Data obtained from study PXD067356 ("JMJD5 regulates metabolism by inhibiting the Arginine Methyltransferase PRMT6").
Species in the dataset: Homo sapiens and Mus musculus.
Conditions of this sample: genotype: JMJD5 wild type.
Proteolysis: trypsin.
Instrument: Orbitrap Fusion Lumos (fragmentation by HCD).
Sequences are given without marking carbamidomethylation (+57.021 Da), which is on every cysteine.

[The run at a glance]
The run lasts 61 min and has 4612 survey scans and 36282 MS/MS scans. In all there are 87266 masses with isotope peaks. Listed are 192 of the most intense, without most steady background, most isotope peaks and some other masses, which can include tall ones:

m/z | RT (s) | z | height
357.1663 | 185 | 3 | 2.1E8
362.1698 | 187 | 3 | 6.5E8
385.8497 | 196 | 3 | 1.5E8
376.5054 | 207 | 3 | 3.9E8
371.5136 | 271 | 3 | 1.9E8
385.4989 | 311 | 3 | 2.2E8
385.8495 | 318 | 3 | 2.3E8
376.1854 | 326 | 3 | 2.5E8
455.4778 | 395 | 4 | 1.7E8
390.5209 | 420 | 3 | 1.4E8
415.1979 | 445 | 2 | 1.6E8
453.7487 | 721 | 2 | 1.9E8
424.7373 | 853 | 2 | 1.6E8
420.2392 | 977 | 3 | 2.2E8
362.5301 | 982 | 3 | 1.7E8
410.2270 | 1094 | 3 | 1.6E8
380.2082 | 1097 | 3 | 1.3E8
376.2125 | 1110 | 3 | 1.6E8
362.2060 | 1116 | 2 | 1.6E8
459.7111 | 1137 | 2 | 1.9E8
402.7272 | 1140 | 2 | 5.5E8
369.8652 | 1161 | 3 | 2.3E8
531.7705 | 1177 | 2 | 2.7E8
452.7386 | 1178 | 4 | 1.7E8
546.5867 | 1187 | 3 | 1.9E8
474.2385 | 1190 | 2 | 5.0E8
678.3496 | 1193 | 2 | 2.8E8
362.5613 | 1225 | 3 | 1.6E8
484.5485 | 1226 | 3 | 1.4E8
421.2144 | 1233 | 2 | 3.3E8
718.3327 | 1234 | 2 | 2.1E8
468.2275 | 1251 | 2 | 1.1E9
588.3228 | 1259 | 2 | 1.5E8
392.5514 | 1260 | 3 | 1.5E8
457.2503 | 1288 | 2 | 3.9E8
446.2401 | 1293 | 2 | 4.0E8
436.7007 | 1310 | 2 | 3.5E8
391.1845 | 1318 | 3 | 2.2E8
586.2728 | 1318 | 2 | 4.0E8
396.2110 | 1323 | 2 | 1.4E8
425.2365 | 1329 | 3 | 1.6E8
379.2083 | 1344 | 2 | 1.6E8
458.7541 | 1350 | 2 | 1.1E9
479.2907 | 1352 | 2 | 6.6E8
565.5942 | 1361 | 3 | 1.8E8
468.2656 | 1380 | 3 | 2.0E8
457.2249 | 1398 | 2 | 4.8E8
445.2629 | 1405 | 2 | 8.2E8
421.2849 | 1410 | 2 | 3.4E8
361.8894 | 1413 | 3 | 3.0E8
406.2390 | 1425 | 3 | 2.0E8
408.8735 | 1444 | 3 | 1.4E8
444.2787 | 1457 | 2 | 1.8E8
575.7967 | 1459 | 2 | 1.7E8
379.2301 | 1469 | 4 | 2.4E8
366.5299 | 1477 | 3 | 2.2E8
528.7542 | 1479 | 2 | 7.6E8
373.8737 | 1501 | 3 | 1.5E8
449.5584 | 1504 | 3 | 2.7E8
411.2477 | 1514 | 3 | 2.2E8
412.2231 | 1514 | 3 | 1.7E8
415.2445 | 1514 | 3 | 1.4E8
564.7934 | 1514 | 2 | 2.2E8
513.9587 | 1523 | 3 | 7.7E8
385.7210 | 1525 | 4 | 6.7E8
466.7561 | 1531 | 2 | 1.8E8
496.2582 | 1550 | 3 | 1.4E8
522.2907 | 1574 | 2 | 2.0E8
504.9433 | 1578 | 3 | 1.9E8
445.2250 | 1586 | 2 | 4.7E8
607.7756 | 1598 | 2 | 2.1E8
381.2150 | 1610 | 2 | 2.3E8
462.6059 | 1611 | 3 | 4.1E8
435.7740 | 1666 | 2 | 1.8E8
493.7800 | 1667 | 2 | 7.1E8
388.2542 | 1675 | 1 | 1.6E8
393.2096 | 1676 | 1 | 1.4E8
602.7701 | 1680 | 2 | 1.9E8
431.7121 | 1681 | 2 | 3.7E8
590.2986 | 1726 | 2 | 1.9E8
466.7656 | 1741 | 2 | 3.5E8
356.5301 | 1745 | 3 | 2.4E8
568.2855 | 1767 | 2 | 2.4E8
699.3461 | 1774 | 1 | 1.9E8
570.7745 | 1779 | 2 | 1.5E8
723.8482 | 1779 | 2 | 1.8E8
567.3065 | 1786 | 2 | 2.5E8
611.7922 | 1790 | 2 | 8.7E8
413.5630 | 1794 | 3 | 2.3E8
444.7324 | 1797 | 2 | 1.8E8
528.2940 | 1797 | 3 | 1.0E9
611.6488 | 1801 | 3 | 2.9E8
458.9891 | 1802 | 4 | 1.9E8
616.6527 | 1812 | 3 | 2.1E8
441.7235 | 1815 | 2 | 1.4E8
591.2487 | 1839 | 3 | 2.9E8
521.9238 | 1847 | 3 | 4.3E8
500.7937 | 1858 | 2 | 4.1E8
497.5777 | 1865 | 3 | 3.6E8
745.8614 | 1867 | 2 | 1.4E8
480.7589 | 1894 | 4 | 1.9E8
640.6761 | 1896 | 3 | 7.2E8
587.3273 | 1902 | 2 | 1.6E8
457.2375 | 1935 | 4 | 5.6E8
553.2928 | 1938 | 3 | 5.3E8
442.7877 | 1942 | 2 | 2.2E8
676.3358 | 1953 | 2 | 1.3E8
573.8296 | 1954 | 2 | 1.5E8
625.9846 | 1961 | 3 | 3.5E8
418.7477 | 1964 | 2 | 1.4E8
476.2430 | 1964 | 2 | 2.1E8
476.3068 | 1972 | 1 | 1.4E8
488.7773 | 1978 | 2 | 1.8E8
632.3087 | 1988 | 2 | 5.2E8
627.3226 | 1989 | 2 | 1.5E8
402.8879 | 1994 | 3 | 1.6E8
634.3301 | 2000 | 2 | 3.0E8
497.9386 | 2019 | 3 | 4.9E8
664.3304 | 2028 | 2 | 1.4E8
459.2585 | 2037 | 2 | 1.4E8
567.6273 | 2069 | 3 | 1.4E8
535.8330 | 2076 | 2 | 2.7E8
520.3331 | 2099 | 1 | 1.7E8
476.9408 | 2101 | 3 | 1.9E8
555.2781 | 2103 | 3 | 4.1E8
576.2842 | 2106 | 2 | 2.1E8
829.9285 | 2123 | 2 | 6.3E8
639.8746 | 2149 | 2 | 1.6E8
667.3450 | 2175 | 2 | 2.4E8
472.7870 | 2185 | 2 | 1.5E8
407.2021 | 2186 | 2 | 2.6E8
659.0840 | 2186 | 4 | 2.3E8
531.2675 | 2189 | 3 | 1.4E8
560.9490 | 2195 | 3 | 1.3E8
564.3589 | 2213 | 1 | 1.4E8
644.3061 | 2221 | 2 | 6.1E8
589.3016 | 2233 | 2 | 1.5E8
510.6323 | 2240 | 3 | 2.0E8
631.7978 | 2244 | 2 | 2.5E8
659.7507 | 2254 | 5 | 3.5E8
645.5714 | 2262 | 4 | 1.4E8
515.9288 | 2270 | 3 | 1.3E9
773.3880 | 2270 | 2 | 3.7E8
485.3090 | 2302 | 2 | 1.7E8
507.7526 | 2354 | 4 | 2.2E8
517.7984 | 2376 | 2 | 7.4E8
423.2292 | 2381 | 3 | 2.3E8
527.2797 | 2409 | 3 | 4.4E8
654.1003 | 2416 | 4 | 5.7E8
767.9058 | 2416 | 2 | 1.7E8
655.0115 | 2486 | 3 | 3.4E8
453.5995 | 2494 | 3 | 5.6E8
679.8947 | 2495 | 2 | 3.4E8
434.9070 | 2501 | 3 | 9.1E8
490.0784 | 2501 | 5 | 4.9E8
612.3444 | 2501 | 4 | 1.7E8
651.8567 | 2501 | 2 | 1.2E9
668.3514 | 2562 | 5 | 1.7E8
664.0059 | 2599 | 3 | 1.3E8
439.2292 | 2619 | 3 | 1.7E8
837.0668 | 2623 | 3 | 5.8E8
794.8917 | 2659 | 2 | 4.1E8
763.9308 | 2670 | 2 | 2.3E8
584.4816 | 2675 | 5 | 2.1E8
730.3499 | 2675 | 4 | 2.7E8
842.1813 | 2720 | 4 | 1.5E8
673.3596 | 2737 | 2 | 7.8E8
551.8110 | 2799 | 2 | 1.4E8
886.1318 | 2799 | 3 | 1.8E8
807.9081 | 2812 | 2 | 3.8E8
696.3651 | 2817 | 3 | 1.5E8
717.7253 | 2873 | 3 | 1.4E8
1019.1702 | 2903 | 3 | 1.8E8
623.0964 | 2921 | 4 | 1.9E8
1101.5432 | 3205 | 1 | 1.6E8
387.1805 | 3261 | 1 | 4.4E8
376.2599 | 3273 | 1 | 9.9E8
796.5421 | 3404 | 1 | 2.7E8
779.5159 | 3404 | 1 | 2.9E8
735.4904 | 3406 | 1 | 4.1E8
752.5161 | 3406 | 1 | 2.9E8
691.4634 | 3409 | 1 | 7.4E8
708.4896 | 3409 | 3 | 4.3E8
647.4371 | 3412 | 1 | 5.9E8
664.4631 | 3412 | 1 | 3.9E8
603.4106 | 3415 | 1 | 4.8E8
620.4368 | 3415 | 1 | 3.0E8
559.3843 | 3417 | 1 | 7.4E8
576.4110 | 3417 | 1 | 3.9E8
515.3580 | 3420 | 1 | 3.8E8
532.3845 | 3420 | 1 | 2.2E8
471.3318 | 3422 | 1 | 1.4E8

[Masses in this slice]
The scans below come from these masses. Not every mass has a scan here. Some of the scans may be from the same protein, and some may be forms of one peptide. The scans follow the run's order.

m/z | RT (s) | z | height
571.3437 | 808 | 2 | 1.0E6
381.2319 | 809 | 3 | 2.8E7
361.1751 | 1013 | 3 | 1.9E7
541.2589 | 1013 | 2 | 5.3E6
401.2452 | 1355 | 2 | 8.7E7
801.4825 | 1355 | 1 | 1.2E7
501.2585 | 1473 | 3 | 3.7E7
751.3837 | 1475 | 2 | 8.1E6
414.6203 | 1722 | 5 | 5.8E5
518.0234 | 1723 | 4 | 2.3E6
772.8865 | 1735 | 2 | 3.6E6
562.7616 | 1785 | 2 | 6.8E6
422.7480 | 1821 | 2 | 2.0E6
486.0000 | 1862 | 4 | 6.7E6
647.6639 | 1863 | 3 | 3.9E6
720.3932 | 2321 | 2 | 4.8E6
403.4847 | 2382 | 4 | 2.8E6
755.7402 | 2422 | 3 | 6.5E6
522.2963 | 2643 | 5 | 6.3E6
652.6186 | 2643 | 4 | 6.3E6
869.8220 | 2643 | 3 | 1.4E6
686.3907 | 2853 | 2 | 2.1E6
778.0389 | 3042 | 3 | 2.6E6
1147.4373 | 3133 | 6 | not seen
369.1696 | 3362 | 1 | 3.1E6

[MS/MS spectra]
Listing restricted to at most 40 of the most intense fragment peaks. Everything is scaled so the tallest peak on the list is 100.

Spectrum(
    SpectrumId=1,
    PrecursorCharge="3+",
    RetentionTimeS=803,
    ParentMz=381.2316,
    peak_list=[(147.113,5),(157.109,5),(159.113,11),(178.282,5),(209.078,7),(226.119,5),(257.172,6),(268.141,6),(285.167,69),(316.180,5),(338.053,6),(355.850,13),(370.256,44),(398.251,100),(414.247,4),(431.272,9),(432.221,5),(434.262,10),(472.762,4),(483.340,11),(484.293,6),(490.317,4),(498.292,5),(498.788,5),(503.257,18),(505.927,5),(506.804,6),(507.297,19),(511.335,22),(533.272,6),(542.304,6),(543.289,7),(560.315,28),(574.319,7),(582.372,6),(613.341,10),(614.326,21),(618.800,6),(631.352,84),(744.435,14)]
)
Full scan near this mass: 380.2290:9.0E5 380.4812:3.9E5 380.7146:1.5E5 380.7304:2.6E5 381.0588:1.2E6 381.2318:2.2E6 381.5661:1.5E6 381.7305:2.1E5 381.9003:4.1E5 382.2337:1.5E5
Assignment: RQLLAERQK (0.99)
Source protein: Mitogen-activated protein kinase kinase kinase kinase 4 (MAP4K4, O95819) (or a close relative)
Peak annotations: y(1) at 147.11, y(3) at 431.27, y(4) at 560.32, y(5) at 631.35, y(5)++ at 316.18, y(6) at 744.44, b(2) at 285.17, b(3) at 398.25, b(4) at 511.34, b(5) at 582.37, b(7)++ at 434.26, b(8)++ at 498.29, y(3)-NH3 at 414.25, y(4)-H2O at 542.30, y(4)-NH3 at 543.29, y(5)-H2O at 613.34, y(5)-NH3 at 614.33, y(8)-H2O++ at 484.29, b(2)-NH3 at 268.14, a(2) at 257.17, a(3) at 370.26, a(4) at 483.34

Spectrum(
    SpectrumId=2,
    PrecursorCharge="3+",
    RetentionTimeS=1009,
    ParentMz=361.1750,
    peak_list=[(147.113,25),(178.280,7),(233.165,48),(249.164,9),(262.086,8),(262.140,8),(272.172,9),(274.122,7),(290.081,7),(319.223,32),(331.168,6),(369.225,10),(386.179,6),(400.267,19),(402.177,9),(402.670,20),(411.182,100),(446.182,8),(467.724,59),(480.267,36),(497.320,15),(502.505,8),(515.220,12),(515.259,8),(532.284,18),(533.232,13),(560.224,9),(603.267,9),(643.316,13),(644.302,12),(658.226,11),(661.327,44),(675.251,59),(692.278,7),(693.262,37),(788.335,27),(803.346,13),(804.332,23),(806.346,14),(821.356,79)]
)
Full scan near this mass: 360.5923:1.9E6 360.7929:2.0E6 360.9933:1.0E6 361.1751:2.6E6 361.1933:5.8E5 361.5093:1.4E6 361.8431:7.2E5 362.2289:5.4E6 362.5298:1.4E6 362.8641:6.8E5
Assignment: FLCERNDK (0.99)
Source protein: Mitogen-activated protein kinase kinase kinase kinase 4 (MAP4K4, O95819) (or a close relative)
Peak annotations: y(1) at 147.11, y(2) at 262.14, y(4) at 532.28, y(5) at 661.33, y(5)++ at 331.17, y(6) at 821.36, y(6)++ at 411.18, y(7)++ at 467.72, y(4)-NH3 at 515.26, y(5)-H2O at 643.32, y(5)-NH3 at 644.30, y(6)-NH3 at 804.33, y(6)-NH3++ at 402.67, b(6)-NH3 at 803.35, b(6)-NH3++ at 402.18, a(2) at 233.17, internal CE-CO at 262.09, internal LC at 274.12, internal CE at 290.08, internal RND at 386.18, internal CER at 446.18, internal ERND at 515.22, internal CERN at 560.22

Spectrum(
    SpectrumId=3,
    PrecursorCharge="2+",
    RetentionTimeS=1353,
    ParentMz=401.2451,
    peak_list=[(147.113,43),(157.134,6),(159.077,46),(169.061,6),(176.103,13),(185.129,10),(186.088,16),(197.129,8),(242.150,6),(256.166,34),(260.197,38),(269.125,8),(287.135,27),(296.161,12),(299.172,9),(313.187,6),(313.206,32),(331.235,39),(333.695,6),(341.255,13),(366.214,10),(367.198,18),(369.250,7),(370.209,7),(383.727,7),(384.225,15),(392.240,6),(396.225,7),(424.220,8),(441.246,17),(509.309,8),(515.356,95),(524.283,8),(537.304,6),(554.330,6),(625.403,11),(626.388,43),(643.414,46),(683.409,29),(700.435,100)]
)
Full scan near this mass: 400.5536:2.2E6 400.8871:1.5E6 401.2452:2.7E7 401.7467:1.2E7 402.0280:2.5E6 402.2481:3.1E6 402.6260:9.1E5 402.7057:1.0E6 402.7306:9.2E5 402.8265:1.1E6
Assignment: TGQLAAIK (0.99)
Source protein: Mitogen-activated protein kinase kinase kinase kinase 4 (MAP4K4, O95819) (or a close relative)
Peak annotations: y(1) at 147.11, y(2) at 260.20, y(3) at 331.24, y(5) at 515.36, y(6) at 643.41, y(7) at 700.44, b(2) at 159.08, b(3) at 287.14, y(6)-NH3 at 626.39, y(7)-NH3 at 683.41, b(3)-H2O at 269.13, b(6)-H2O at 524.28, p-H2O++ at 392.24, internal LA-CO at 157.13, internal LA at 185.13, internal GQ at 186.09, internal QL at 242.15, internal LAA at 256.17, internal GQL at 299.17, internal QLA at 313.19, internal LAAI at 369.25, internal GQLA at 370.21, internal QLAA at 384.23

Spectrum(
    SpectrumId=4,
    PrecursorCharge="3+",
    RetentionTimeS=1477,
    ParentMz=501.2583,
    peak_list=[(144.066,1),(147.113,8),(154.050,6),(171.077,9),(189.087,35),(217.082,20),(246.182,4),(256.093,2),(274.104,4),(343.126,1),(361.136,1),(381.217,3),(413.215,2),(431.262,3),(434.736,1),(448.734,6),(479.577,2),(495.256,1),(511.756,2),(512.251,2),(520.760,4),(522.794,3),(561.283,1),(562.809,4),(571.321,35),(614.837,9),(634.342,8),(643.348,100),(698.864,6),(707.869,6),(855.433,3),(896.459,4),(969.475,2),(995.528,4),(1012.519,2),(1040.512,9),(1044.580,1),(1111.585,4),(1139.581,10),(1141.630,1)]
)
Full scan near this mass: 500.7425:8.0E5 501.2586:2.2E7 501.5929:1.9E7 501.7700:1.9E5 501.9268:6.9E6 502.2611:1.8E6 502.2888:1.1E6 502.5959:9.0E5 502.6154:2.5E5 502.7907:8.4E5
Assignment: SEGSPSQRLENAVK (0.99)
Source protein: Mitogen-activated protein kinase kinase kinase kinase 4 (MAP4K4, O95819)
Peak annotations: y(1) at 147.11, y(2) at 246.18, y(4) at 431.26, y(9) at 1044.58, y(9)++ at 522.79, y(10) at 1141.63, y(10)++ at 571.32, y(11)++ at 614.84, y(12)++ at 643.35, y(13)++ at 707.87, b(2) at 217.08, b(3) at 274.10, b(4) at 361.14, y(10)-NH3++ at 562.81, y(12)-H2O++ at 634.34, y(13)-H2O++ at 698.86, b(3)-H2O at 256.09, b(4)-H2O at 343.13, a(2) at 189.09, p-H2O+++ at 495.26

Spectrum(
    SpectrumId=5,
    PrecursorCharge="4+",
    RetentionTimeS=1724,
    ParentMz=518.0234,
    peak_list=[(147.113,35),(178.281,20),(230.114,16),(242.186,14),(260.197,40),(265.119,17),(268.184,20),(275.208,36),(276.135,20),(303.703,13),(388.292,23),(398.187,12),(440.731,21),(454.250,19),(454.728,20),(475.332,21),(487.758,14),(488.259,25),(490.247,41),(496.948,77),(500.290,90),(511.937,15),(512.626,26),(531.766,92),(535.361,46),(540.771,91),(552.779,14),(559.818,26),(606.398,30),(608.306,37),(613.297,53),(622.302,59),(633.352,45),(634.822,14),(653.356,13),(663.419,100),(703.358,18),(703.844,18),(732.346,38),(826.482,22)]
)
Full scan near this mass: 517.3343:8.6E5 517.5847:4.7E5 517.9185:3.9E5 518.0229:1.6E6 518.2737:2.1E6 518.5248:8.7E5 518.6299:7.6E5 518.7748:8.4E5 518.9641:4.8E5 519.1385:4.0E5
Assignment: YSHHRNIATYYGAFIKK (0.99)
Source protein: Mitogen-activated protein kinase kinase kinase kinase 4 (MAP4K4, O95819) (or a close relative)
Peak annotations: y(1) at 147.11, y(2) at 275.21, y(3) at 388.29, y(4) at 535.36, y(4)++ at 268.18, y(5) at 606.40, y(5)++ at 303.70, y(6) at 663.42, y(7) at 826.48, b(6)++ at 398.19, b(7)++ at 454.73, b(8)++ at 490.25, b(9)++ at 540.77, b(10)++ at 622.30, b(12)++ at 732.35, b(9)-H2O++ at 531.77, b(10)-H2O++ at 613.30, internal IK at 242.19, internal TY at 265.12, internal GAF at 276.14

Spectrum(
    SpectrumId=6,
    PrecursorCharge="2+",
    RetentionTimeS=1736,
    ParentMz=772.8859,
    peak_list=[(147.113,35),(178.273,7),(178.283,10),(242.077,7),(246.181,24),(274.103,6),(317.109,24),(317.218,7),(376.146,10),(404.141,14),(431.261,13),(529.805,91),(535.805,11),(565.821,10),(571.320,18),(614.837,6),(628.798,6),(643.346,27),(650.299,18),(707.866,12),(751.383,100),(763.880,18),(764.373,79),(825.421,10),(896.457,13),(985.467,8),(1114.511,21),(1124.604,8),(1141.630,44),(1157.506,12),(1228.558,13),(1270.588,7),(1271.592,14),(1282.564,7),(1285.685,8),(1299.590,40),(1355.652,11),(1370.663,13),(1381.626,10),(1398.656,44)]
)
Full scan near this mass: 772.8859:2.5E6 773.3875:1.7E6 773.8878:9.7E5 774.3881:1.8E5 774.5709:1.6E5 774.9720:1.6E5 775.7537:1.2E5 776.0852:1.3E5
Compared with scan 4, this peptide measures about 43.00 Da heavier. Recurring here: scan 4's y(1), y(2), y(4), y(10), y(10)++, y(11)++, y(12)++ and y(13)++. Moved by the same mass: that scan's b(3) to 317.11, b(4) to 404.14.
Assignment: [+43.0058]-SEGSPSQRLENAVK (0.90)
Source protein: Mitogen-activated protein kinase kinase kinase kinase 4 (MAP4K4, O95819)
Peak annotations: y(1) at 147.11, y(2) at 246.18, y(3) at 317.22, y(4) at 431.26, y(10) at 1141.63, y(10)++ at 571.32, y(11)++ at 614.84, y(12) at 1285.69, y(12)++ at 643.35, y(13)++ at 707.87, b(3) at 317.11, b(4) at 404.14, b(9) at 985.47, b(10) at 1114.51, b(11) at 1228.56, b(12) at 1299.59, b(12)++ at 650.30, b(13) at 1398.66, y(10)-NH3 at 1124.60, b(2)-H2O at 242.08, b(12)-NH3 at 1282.56, b(13)-NH3 at 1381.63, a(4) at 376.15, a(12) at 1271.59, a(13) at 1370.66, p-H2O++ at 763.88, p-NH3++ at 764.37, internal EGS at 274.10

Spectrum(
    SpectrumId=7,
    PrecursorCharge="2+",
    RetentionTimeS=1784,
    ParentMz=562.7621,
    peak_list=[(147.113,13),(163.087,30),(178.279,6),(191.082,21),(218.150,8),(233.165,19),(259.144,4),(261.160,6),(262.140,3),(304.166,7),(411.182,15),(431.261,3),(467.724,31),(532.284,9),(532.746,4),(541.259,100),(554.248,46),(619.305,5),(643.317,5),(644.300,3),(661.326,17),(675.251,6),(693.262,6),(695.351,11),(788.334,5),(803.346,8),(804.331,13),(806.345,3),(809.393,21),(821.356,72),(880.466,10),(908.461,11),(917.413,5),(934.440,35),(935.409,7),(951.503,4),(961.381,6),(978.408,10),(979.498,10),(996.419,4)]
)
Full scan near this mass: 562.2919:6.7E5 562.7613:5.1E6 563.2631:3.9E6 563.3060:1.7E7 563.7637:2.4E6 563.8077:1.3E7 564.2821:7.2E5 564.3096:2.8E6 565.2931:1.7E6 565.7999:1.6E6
Compared with scan 2, the neutral mass is about 43.01 Da heavier. Shared peaks include that scan's y(1), y(2), y(4), y(5), y(6), y(6)++ and y(7)++.
Assignment: [+43.0058]-FLCERNDK (0.85); or anything else (0.15)
Source protein: Mitogen-activated protein kinase kinase kinase kinase 4 (MAP4K4, O95819) (or a close relative)
Peak annotations: y(1) at 147.11, y(2) at 262.14, y(4) at 532.28, y(5) at 661.33, y(6) at 821.36, y(6)++ at 411.18, y(7) at 934.44, y(7)++ at 467.72, b(1) at 191.08, b(2) at 304.17, b(7) at 978.41, y(5)-H2O at 643.32, y(5)-NH3 at 644.30, y(6)-H2O at 803.35, y(6)-NH3 at 804.33, y(7)-NH3 at 917.41, b(7)-NH3 at 961.38, a(1) at 163.09, p-NH3++ at 554.25

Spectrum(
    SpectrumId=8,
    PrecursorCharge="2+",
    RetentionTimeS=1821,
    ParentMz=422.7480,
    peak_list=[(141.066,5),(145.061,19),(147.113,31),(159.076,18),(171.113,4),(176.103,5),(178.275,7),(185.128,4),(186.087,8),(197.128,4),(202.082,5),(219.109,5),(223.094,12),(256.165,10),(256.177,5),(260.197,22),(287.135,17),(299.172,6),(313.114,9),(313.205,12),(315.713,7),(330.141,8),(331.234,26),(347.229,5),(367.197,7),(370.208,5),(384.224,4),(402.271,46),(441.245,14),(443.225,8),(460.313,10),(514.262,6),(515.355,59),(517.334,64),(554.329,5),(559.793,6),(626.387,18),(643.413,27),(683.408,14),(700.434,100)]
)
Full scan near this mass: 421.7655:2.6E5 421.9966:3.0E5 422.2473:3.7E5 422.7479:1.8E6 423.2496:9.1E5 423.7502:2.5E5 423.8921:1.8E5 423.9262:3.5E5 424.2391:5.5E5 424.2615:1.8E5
Relative to scan 3, this peptide measures about 43.01 Da heavier. Recurring here: scan 3's y(1), y(2), y(3), y(5), y(6) and y(7). Shifted by that mass: scan 3's b(2) to 202.08, b(3) to 330.14.
Assignment: [+43.0058]-TGQLAAIK (0.80); or anything else (0.20)
Source protein: Mitogen-activated protein kinase kinase kinase kinase 4 (MAP4K4, O95819) (or a close relative), if the peptide is right
Peak annotations: y(1) at 147.11, y(2) at 260.20, y(3) at 331.23, y(4) at 402.27, y(5) at 515.36, y(6) at 643.41, y(7) at 700.43, b(1) at 145.06, b(2) at 202.08, b(3) at 330.14, b(4) at 443.23, b(5) at 514.26, y(6)-NH3 at 626.39, y(7)-NH3 at 683.41, b(3)-NH3 at 313.11, internal LA at 185.13, internal GQ at 186.09, internal LAA at 256.17, internal GQL at 299.17, internal GQLA at 370.21, internal QLAA at 384.22

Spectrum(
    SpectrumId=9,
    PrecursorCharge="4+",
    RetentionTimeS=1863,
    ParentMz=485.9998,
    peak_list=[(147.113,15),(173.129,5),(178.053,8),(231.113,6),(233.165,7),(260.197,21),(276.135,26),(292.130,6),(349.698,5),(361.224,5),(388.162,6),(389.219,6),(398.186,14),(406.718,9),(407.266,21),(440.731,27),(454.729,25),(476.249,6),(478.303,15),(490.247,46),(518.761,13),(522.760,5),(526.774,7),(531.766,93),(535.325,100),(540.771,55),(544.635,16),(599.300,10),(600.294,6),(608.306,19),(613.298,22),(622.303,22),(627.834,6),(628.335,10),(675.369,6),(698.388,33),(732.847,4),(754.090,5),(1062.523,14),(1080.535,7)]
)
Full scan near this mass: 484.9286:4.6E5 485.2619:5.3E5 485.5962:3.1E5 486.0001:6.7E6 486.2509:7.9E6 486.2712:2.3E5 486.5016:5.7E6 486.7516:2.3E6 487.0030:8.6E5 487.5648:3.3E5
Relative to scan 5, the neutral mass is about 128.09 Da lighter. The peaks in common include scan 5's b(6)++, b(7)++, b(8)++, b(9)++, b(10)++ and y(1). Shifted by that mass: that scan's y(3) to 260.20 (y(2) here), y(4) to 407.27 (y(3) here), y(5) to 478.30 (y(4) here), y(6) to 535.33 (y(5) here), y(7) to 698.39 (y(6) here).
Assignment: YSHHRNIATYYGAFIK (0.99)
Source protein: Mitogen-activated protein kinase kinase kinase kinase 4 (MAP4K4, O95819) (or a close relative)
Peak annotations: y(1) at 147.11, y(2) at 260.20, y(3) at 407.27, y(4) at 478.30, y(5) at 535.33, y(6) at 698.39, y(6)++ at 349.70, b(3) at 388.16, b(6)++ at 398.19, b(7)++ at 454.73, b(8)++ at 490.25, b(9) at 1080.54, b(9)++ at 540.77, b(10)++ at 622.30, b(9)-H2O at 1062.52, b(9)-H2O++ at 531.77, b(10)-H2O++ at 613.30, internal GAF at 276.14, internal YGA at 292.13, internal GAFI at 389.22

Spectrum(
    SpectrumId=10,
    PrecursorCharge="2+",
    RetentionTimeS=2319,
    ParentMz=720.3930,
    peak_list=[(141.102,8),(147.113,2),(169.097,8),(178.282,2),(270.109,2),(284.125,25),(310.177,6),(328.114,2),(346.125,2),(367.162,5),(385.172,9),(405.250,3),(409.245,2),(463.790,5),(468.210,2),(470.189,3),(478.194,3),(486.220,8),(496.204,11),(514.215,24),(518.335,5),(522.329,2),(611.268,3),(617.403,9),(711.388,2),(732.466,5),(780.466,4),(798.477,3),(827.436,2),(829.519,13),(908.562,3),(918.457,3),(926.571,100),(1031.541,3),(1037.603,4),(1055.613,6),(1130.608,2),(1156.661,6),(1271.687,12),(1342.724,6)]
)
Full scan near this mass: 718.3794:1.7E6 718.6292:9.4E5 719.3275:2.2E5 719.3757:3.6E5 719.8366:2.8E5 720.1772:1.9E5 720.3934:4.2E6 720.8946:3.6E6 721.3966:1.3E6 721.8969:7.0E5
Assignment: none found

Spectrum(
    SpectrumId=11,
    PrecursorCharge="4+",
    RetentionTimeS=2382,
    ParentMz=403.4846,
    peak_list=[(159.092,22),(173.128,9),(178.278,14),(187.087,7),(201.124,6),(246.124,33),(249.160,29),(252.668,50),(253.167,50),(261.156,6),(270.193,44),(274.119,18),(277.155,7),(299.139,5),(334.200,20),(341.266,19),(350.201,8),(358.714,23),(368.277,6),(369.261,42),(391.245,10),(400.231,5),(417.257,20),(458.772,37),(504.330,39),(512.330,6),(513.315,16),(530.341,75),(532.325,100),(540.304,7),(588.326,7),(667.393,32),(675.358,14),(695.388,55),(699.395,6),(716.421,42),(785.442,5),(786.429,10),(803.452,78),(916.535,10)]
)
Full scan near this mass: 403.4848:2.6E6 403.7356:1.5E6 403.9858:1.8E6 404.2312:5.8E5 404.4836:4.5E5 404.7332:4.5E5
Assignment: LRVYYLSWLRNK (0.99)
Source protein: Mitogen-activated protein kinase kinase kinase kinase 4 (MAP4K4, O95819) (or a close relative)
Peak annotations: y(2) at 261.16, y(3) at 417.26, y(4) at 530.34, y(5) at 716.42, y(5)++ at 358.71, y(6) at 803.45, y(7) at 916.54, y(7)++ at 458.77, y(8)++ at 540.30, b(2) at 270.19, b(3) at 369.26, b(4) at 532.33, b(5) at 695.39, y(3)-NH3 at 400.23, y(4)-H2O at 512.33, y(4)-NH3 at 513.32, y(5)-NH3 at 699.40, y(5)-NH3++ at 350.20, y(6)-H2O at 785.44, y(6)-NH3 at 786.43, b(2)-NH3 at 253.17, a(3) at 341.27, a(4) at 504.33, a(5) at 667.39, internal LS-CO at 173.13, internal LS at 201.12, internal SW-CO at 246.12, internal YL-CO at 249.16, internal SW at 274.12, internal YL at 277.16, Imm-W at 159.09

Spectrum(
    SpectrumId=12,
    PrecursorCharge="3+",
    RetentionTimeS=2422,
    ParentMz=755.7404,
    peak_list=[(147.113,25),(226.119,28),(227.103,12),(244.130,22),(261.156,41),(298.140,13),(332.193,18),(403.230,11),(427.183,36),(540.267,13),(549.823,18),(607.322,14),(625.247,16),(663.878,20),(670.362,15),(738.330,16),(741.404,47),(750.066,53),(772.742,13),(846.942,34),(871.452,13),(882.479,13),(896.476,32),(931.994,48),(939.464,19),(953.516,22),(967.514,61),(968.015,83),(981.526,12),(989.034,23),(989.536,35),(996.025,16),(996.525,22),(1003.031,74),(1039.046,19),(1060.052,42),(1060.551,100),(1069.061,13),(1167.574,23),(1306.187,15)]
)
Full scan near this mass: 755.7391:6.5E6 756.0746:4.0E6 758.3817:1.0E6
Assignment: unknown

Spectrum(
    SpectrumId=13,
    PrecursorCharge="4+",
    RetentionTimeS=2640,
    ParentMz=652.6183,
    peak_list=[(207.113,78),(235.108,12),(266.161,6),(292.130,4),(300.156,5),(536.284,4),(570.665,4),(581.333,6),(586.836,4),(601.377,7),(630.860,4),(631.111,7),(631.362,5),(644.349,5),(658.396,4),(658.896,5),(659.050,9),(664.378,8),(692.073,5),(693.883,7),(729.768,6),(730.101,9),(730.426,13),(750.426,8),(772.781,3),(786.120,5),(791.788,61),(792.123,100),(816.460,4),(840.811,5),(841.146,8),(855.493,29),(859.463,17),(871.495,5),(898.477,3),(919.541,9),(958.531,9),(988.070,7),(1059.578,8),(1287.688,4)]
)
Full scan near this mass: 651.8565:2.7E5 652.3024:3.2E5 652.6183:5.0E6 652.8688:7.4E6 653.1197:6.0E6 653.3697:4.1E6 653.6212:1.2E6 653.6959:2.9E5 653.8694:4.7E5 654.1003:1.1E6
Assignment: SFGELVHKPLLVDLTVEEGQRLK (0.99)
Source protein: Mitogen-activated protein kinase kinase kinase kinase 4 (MAP4K4, O95819)
Peak annotations: y(5) at 601.38, y(6) at 730.43, y(7) at 859.46, y(8) at 958.53, y(9) at 1059.58, y(10)++ at 586.84, y(11) at 1287.69, y(11)++ at 644.35, y(12)++ at 693.88, y(13)++ at 750.43, y(15)++ at 855.49, y(15)+++ at 570.67, y(16)++ at 919.54, y(17)++ at 988.07, y(17)+++ at 659.05, y(18)+++ at 692.07, y(19)+++ at 729.77, y(20)+++ at 772.78, y(21)+++ at 791.79, y(22)+++ at 840.81, y(22)++++ at 630.86, b(2) at 235.11, b(3) at 292.13, b(8) at 898.48, b(15)-H2O++ at 816.46, a(2) at 207.11, internal HK at 266.16, internal GEL at 300.16, y(22)++++ iso1 at 631.11, y(22)++++ iso2 at 631.36, y(19)+++ iso1 at 730.10, y(21)+++ iso1 at 792.12, y(22)+++ iso1 at 841.15

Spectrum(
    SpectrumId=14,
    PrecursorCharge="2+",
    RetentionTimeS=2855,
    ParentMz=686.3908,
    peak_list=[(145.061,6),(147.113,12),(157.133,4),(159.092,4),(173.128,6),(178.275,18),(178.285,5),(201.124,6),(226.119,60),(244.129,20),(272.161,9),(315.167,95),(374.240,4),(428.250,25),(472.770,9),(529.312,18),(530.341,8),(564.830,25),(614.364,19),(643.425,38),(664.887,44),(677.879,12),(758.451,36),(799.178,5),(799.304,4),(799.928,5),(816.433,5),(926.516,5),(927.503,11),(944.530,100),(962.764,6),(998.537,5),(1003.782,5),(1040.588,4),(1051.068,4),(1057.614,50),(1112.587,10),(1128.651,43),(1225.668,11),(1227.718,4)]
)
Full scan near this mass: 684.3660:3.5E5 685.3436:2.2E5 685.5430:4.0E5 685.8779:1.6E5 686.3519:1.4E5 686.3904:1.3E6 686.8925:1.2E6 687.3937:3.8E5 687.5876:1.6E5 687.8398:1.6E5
Assignment: [+43.0058]-TVALWDLRNLK (0.90)
Source protein: Histone-binding protein RBBP4 (RBBP4, Q09028) (or a close relative)
Peak annotations: y(1) at 147.11, y(3) at 374.24, y(4) at 530.34, y(5) at 643.43, y(6) at 758.45, y(7) at 944.53, y(7)++ at 472.77, y(8) at 1057.61, y(8)++ at 529.31, y(9) at 1128.65, y(9)++ at 564.83, y(10) at 1227.72, y(10)++ at 614.36, b(1) at 145.06, b(2) at 244.13, b(3) at 315.17, b(4) at 428.25, b(8) at 998.54, b(9) at 1112.59, b(10) at 1225.67, y(7)-H2O at 926.52, y(7)-NH3 at 927.50, y(8)-NH3 at 1040.59, b(2)-H2O at 226.12, p-NH3++ at 677.88, Imm-W at 159.09

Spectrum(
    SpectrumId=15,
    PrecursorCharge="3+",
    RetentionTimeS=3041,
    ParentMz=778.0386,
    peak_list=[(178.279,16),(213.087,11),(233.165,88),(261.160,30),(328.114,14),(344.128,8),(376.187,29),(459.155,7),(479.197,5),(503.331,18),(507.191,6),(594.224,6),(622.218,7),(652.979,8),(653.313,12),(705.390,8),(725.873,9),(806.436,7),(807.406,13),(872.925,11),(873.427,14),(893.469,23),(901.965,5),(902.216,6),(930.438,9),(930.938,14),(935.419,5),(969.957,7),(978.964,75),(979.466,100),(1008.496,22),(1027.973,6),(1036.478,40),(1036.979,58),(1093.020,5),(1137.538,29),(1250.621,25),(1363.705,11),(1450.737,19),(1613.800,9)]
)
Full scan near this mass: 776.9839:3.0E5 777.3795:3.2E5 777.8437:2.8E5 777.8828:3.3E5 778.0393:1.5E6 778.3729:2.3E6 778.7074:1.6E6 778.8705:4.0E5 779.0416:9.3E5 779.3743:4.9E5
Assignment: FLDPDMYSLLEDSTSDLRSK (0.99)
Source protein: GPN-loop GTPase 3 (GPN3, Q9UHW5)
Peak annotations: y(4) at 503.33, y(6) at 705.39, y(7) at 806.44, y(8) at 893.47, y(9) at 1008.50, y(10) at 1137.54, y(11) at 1250.62, y(12) at 1363.71, y(13) at 1450.74, y(13)++ at 725.87, y(14) at 1613.80, y(14)++ at 807.41, y(15)++ at 872.93, y(16)++ at 930.44, y(17)++ at 978.96, y(17)+++ at 652.98, y(18)++ at 1036.48, y(19)++ at 1093.02, b(2) at 261.16, b(3) at 376.19, y(17)-H2O++ at 969.96, y(18)-NH3++ at 1027.97, a(2) at 233.17, internal DP at 213.09, internal DPD at 328.11, internal PDM at 344.13, internal DPDM at 459.16, internal PDMY at 507.19, internal PDMYS at 594.22, y(17)+++ iso1 at 653.31, y(15)++ iso1 at 873.43, y(16)++ iso1 at 930.94, y(17)++ iso1 at 979.47, y(18)++ iso1 at 1036.98

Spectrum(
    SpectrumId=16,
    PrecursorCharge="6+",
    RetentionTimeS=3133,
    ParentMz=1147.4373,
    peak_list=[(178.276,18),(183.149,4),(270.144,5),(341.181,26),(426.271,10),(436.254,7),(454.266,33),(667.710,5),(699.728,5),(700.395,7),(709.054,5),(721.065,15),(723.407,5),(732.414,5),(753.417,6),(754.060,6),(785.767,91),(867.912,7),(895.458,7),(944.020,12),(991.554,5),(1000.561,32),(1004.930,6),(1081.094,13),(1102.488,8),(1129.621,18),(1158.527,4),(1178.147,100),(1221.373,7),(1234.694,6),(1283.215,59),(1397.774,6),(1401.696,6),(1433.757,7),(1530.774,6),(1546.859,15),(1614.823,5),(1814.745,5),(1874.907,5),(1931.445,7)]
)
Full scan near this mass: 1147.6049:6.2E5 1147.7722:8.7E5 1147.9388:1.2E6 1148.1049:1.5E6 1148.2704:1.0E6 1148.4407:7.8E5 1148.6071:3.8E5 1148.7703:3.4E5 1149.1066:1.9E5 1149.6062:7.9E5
Assignment: unassigned

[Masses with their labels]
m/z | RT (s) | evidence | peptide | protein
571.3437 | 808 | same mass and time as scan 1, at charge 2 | RQLLAERQK | MAP4K4 (or a close relative)
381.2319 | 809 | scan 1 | RQLLAERQK | MAP4K4 (or a close relative)
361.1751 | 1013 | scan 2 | FLCERNDK | MAP4K4 (or a close relative)
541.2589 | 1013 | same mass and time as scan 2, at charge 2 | FLCERNDK | MAP4K4 (or a close relative)
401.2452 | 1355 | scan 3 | TGQLAAIK | MAP4K4 (or a close relative)
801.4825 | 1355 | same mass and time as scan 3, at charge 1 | TGQLAAIK | MAP4K4 (or a close relative)
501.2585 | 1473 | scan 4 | SEGSPSQRLENAVK | MAP4K4
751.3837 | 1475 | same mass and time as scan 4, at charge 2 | SEGSPSQRLENAVK | MAP4K4
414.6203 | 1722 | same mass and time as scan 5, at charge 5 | YSHHRNIATYYGAFIKK | MAP4K4 (or a close relative)
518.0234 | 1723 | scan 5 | YSHHRNIATYYGAFIKK | MAP4K4 (or a close relative)
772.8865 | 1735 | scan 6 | [+43.0058]-SEGSPSQRLENAVK | MAP4K4
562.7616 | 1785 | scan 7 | [+43.0058]-FLCERNDK | MAP4K4 (or a close relative)
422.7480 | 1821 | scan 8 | [+43.0058]-TGQLAAIK (uncertain) | MAP4K4 (or a close relative), if the peptide is right
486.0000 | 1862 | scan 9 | YSHHRNIATYYGAFIK | MAP4K4 (or a close relative)
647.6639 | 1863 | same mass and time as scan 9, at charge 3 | YSHHRNIATYYGAFIK | MAP4K4 (or a close relative)
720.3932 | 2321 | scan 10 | unknown | -
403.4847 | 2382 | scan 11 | LRVYYLSWLRNK | MAP4K4 (or a close relative)
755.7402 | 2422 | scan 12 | unknown | -
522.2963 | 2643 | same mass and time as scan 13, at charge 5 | SFGELVHKPLLVDLTVEEGQRLK | MAP4K4
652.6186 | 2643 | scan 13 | SFGELVHKPLLVDLTVEEGQRLK | MAP4K4
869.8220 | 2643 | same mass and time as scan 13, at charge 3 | SFGELVHKPLLVDLTVEEGQRLK | MAP4K4
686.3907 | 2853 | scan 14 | [+43.0058]-TVALWDLRNLK | RBBP4 (or a close relative)
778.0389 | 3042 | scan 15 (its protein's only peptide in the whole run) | FLDPDMYSLLEDSTSDLRSK | GPN3 (rests on one peptide)
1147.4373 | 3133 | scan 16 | unknown | -
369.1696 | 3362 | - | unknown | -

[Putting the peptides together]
- Scans 1, 2, 3, 4, 5, 6, 7, 9, 11 and 13: 8 peptides of Mitogen-activated protein kinase kinase kinase kinase 4 (MAP4K4, O95819). These scans cover residues 47-54, 76-92, 389-397, 712-725, 989-1000, 1063-1085 and 1205-1212 of its 1239 residues. 6 of the peptides could also come from a close relative. Scan 8 may belong here too.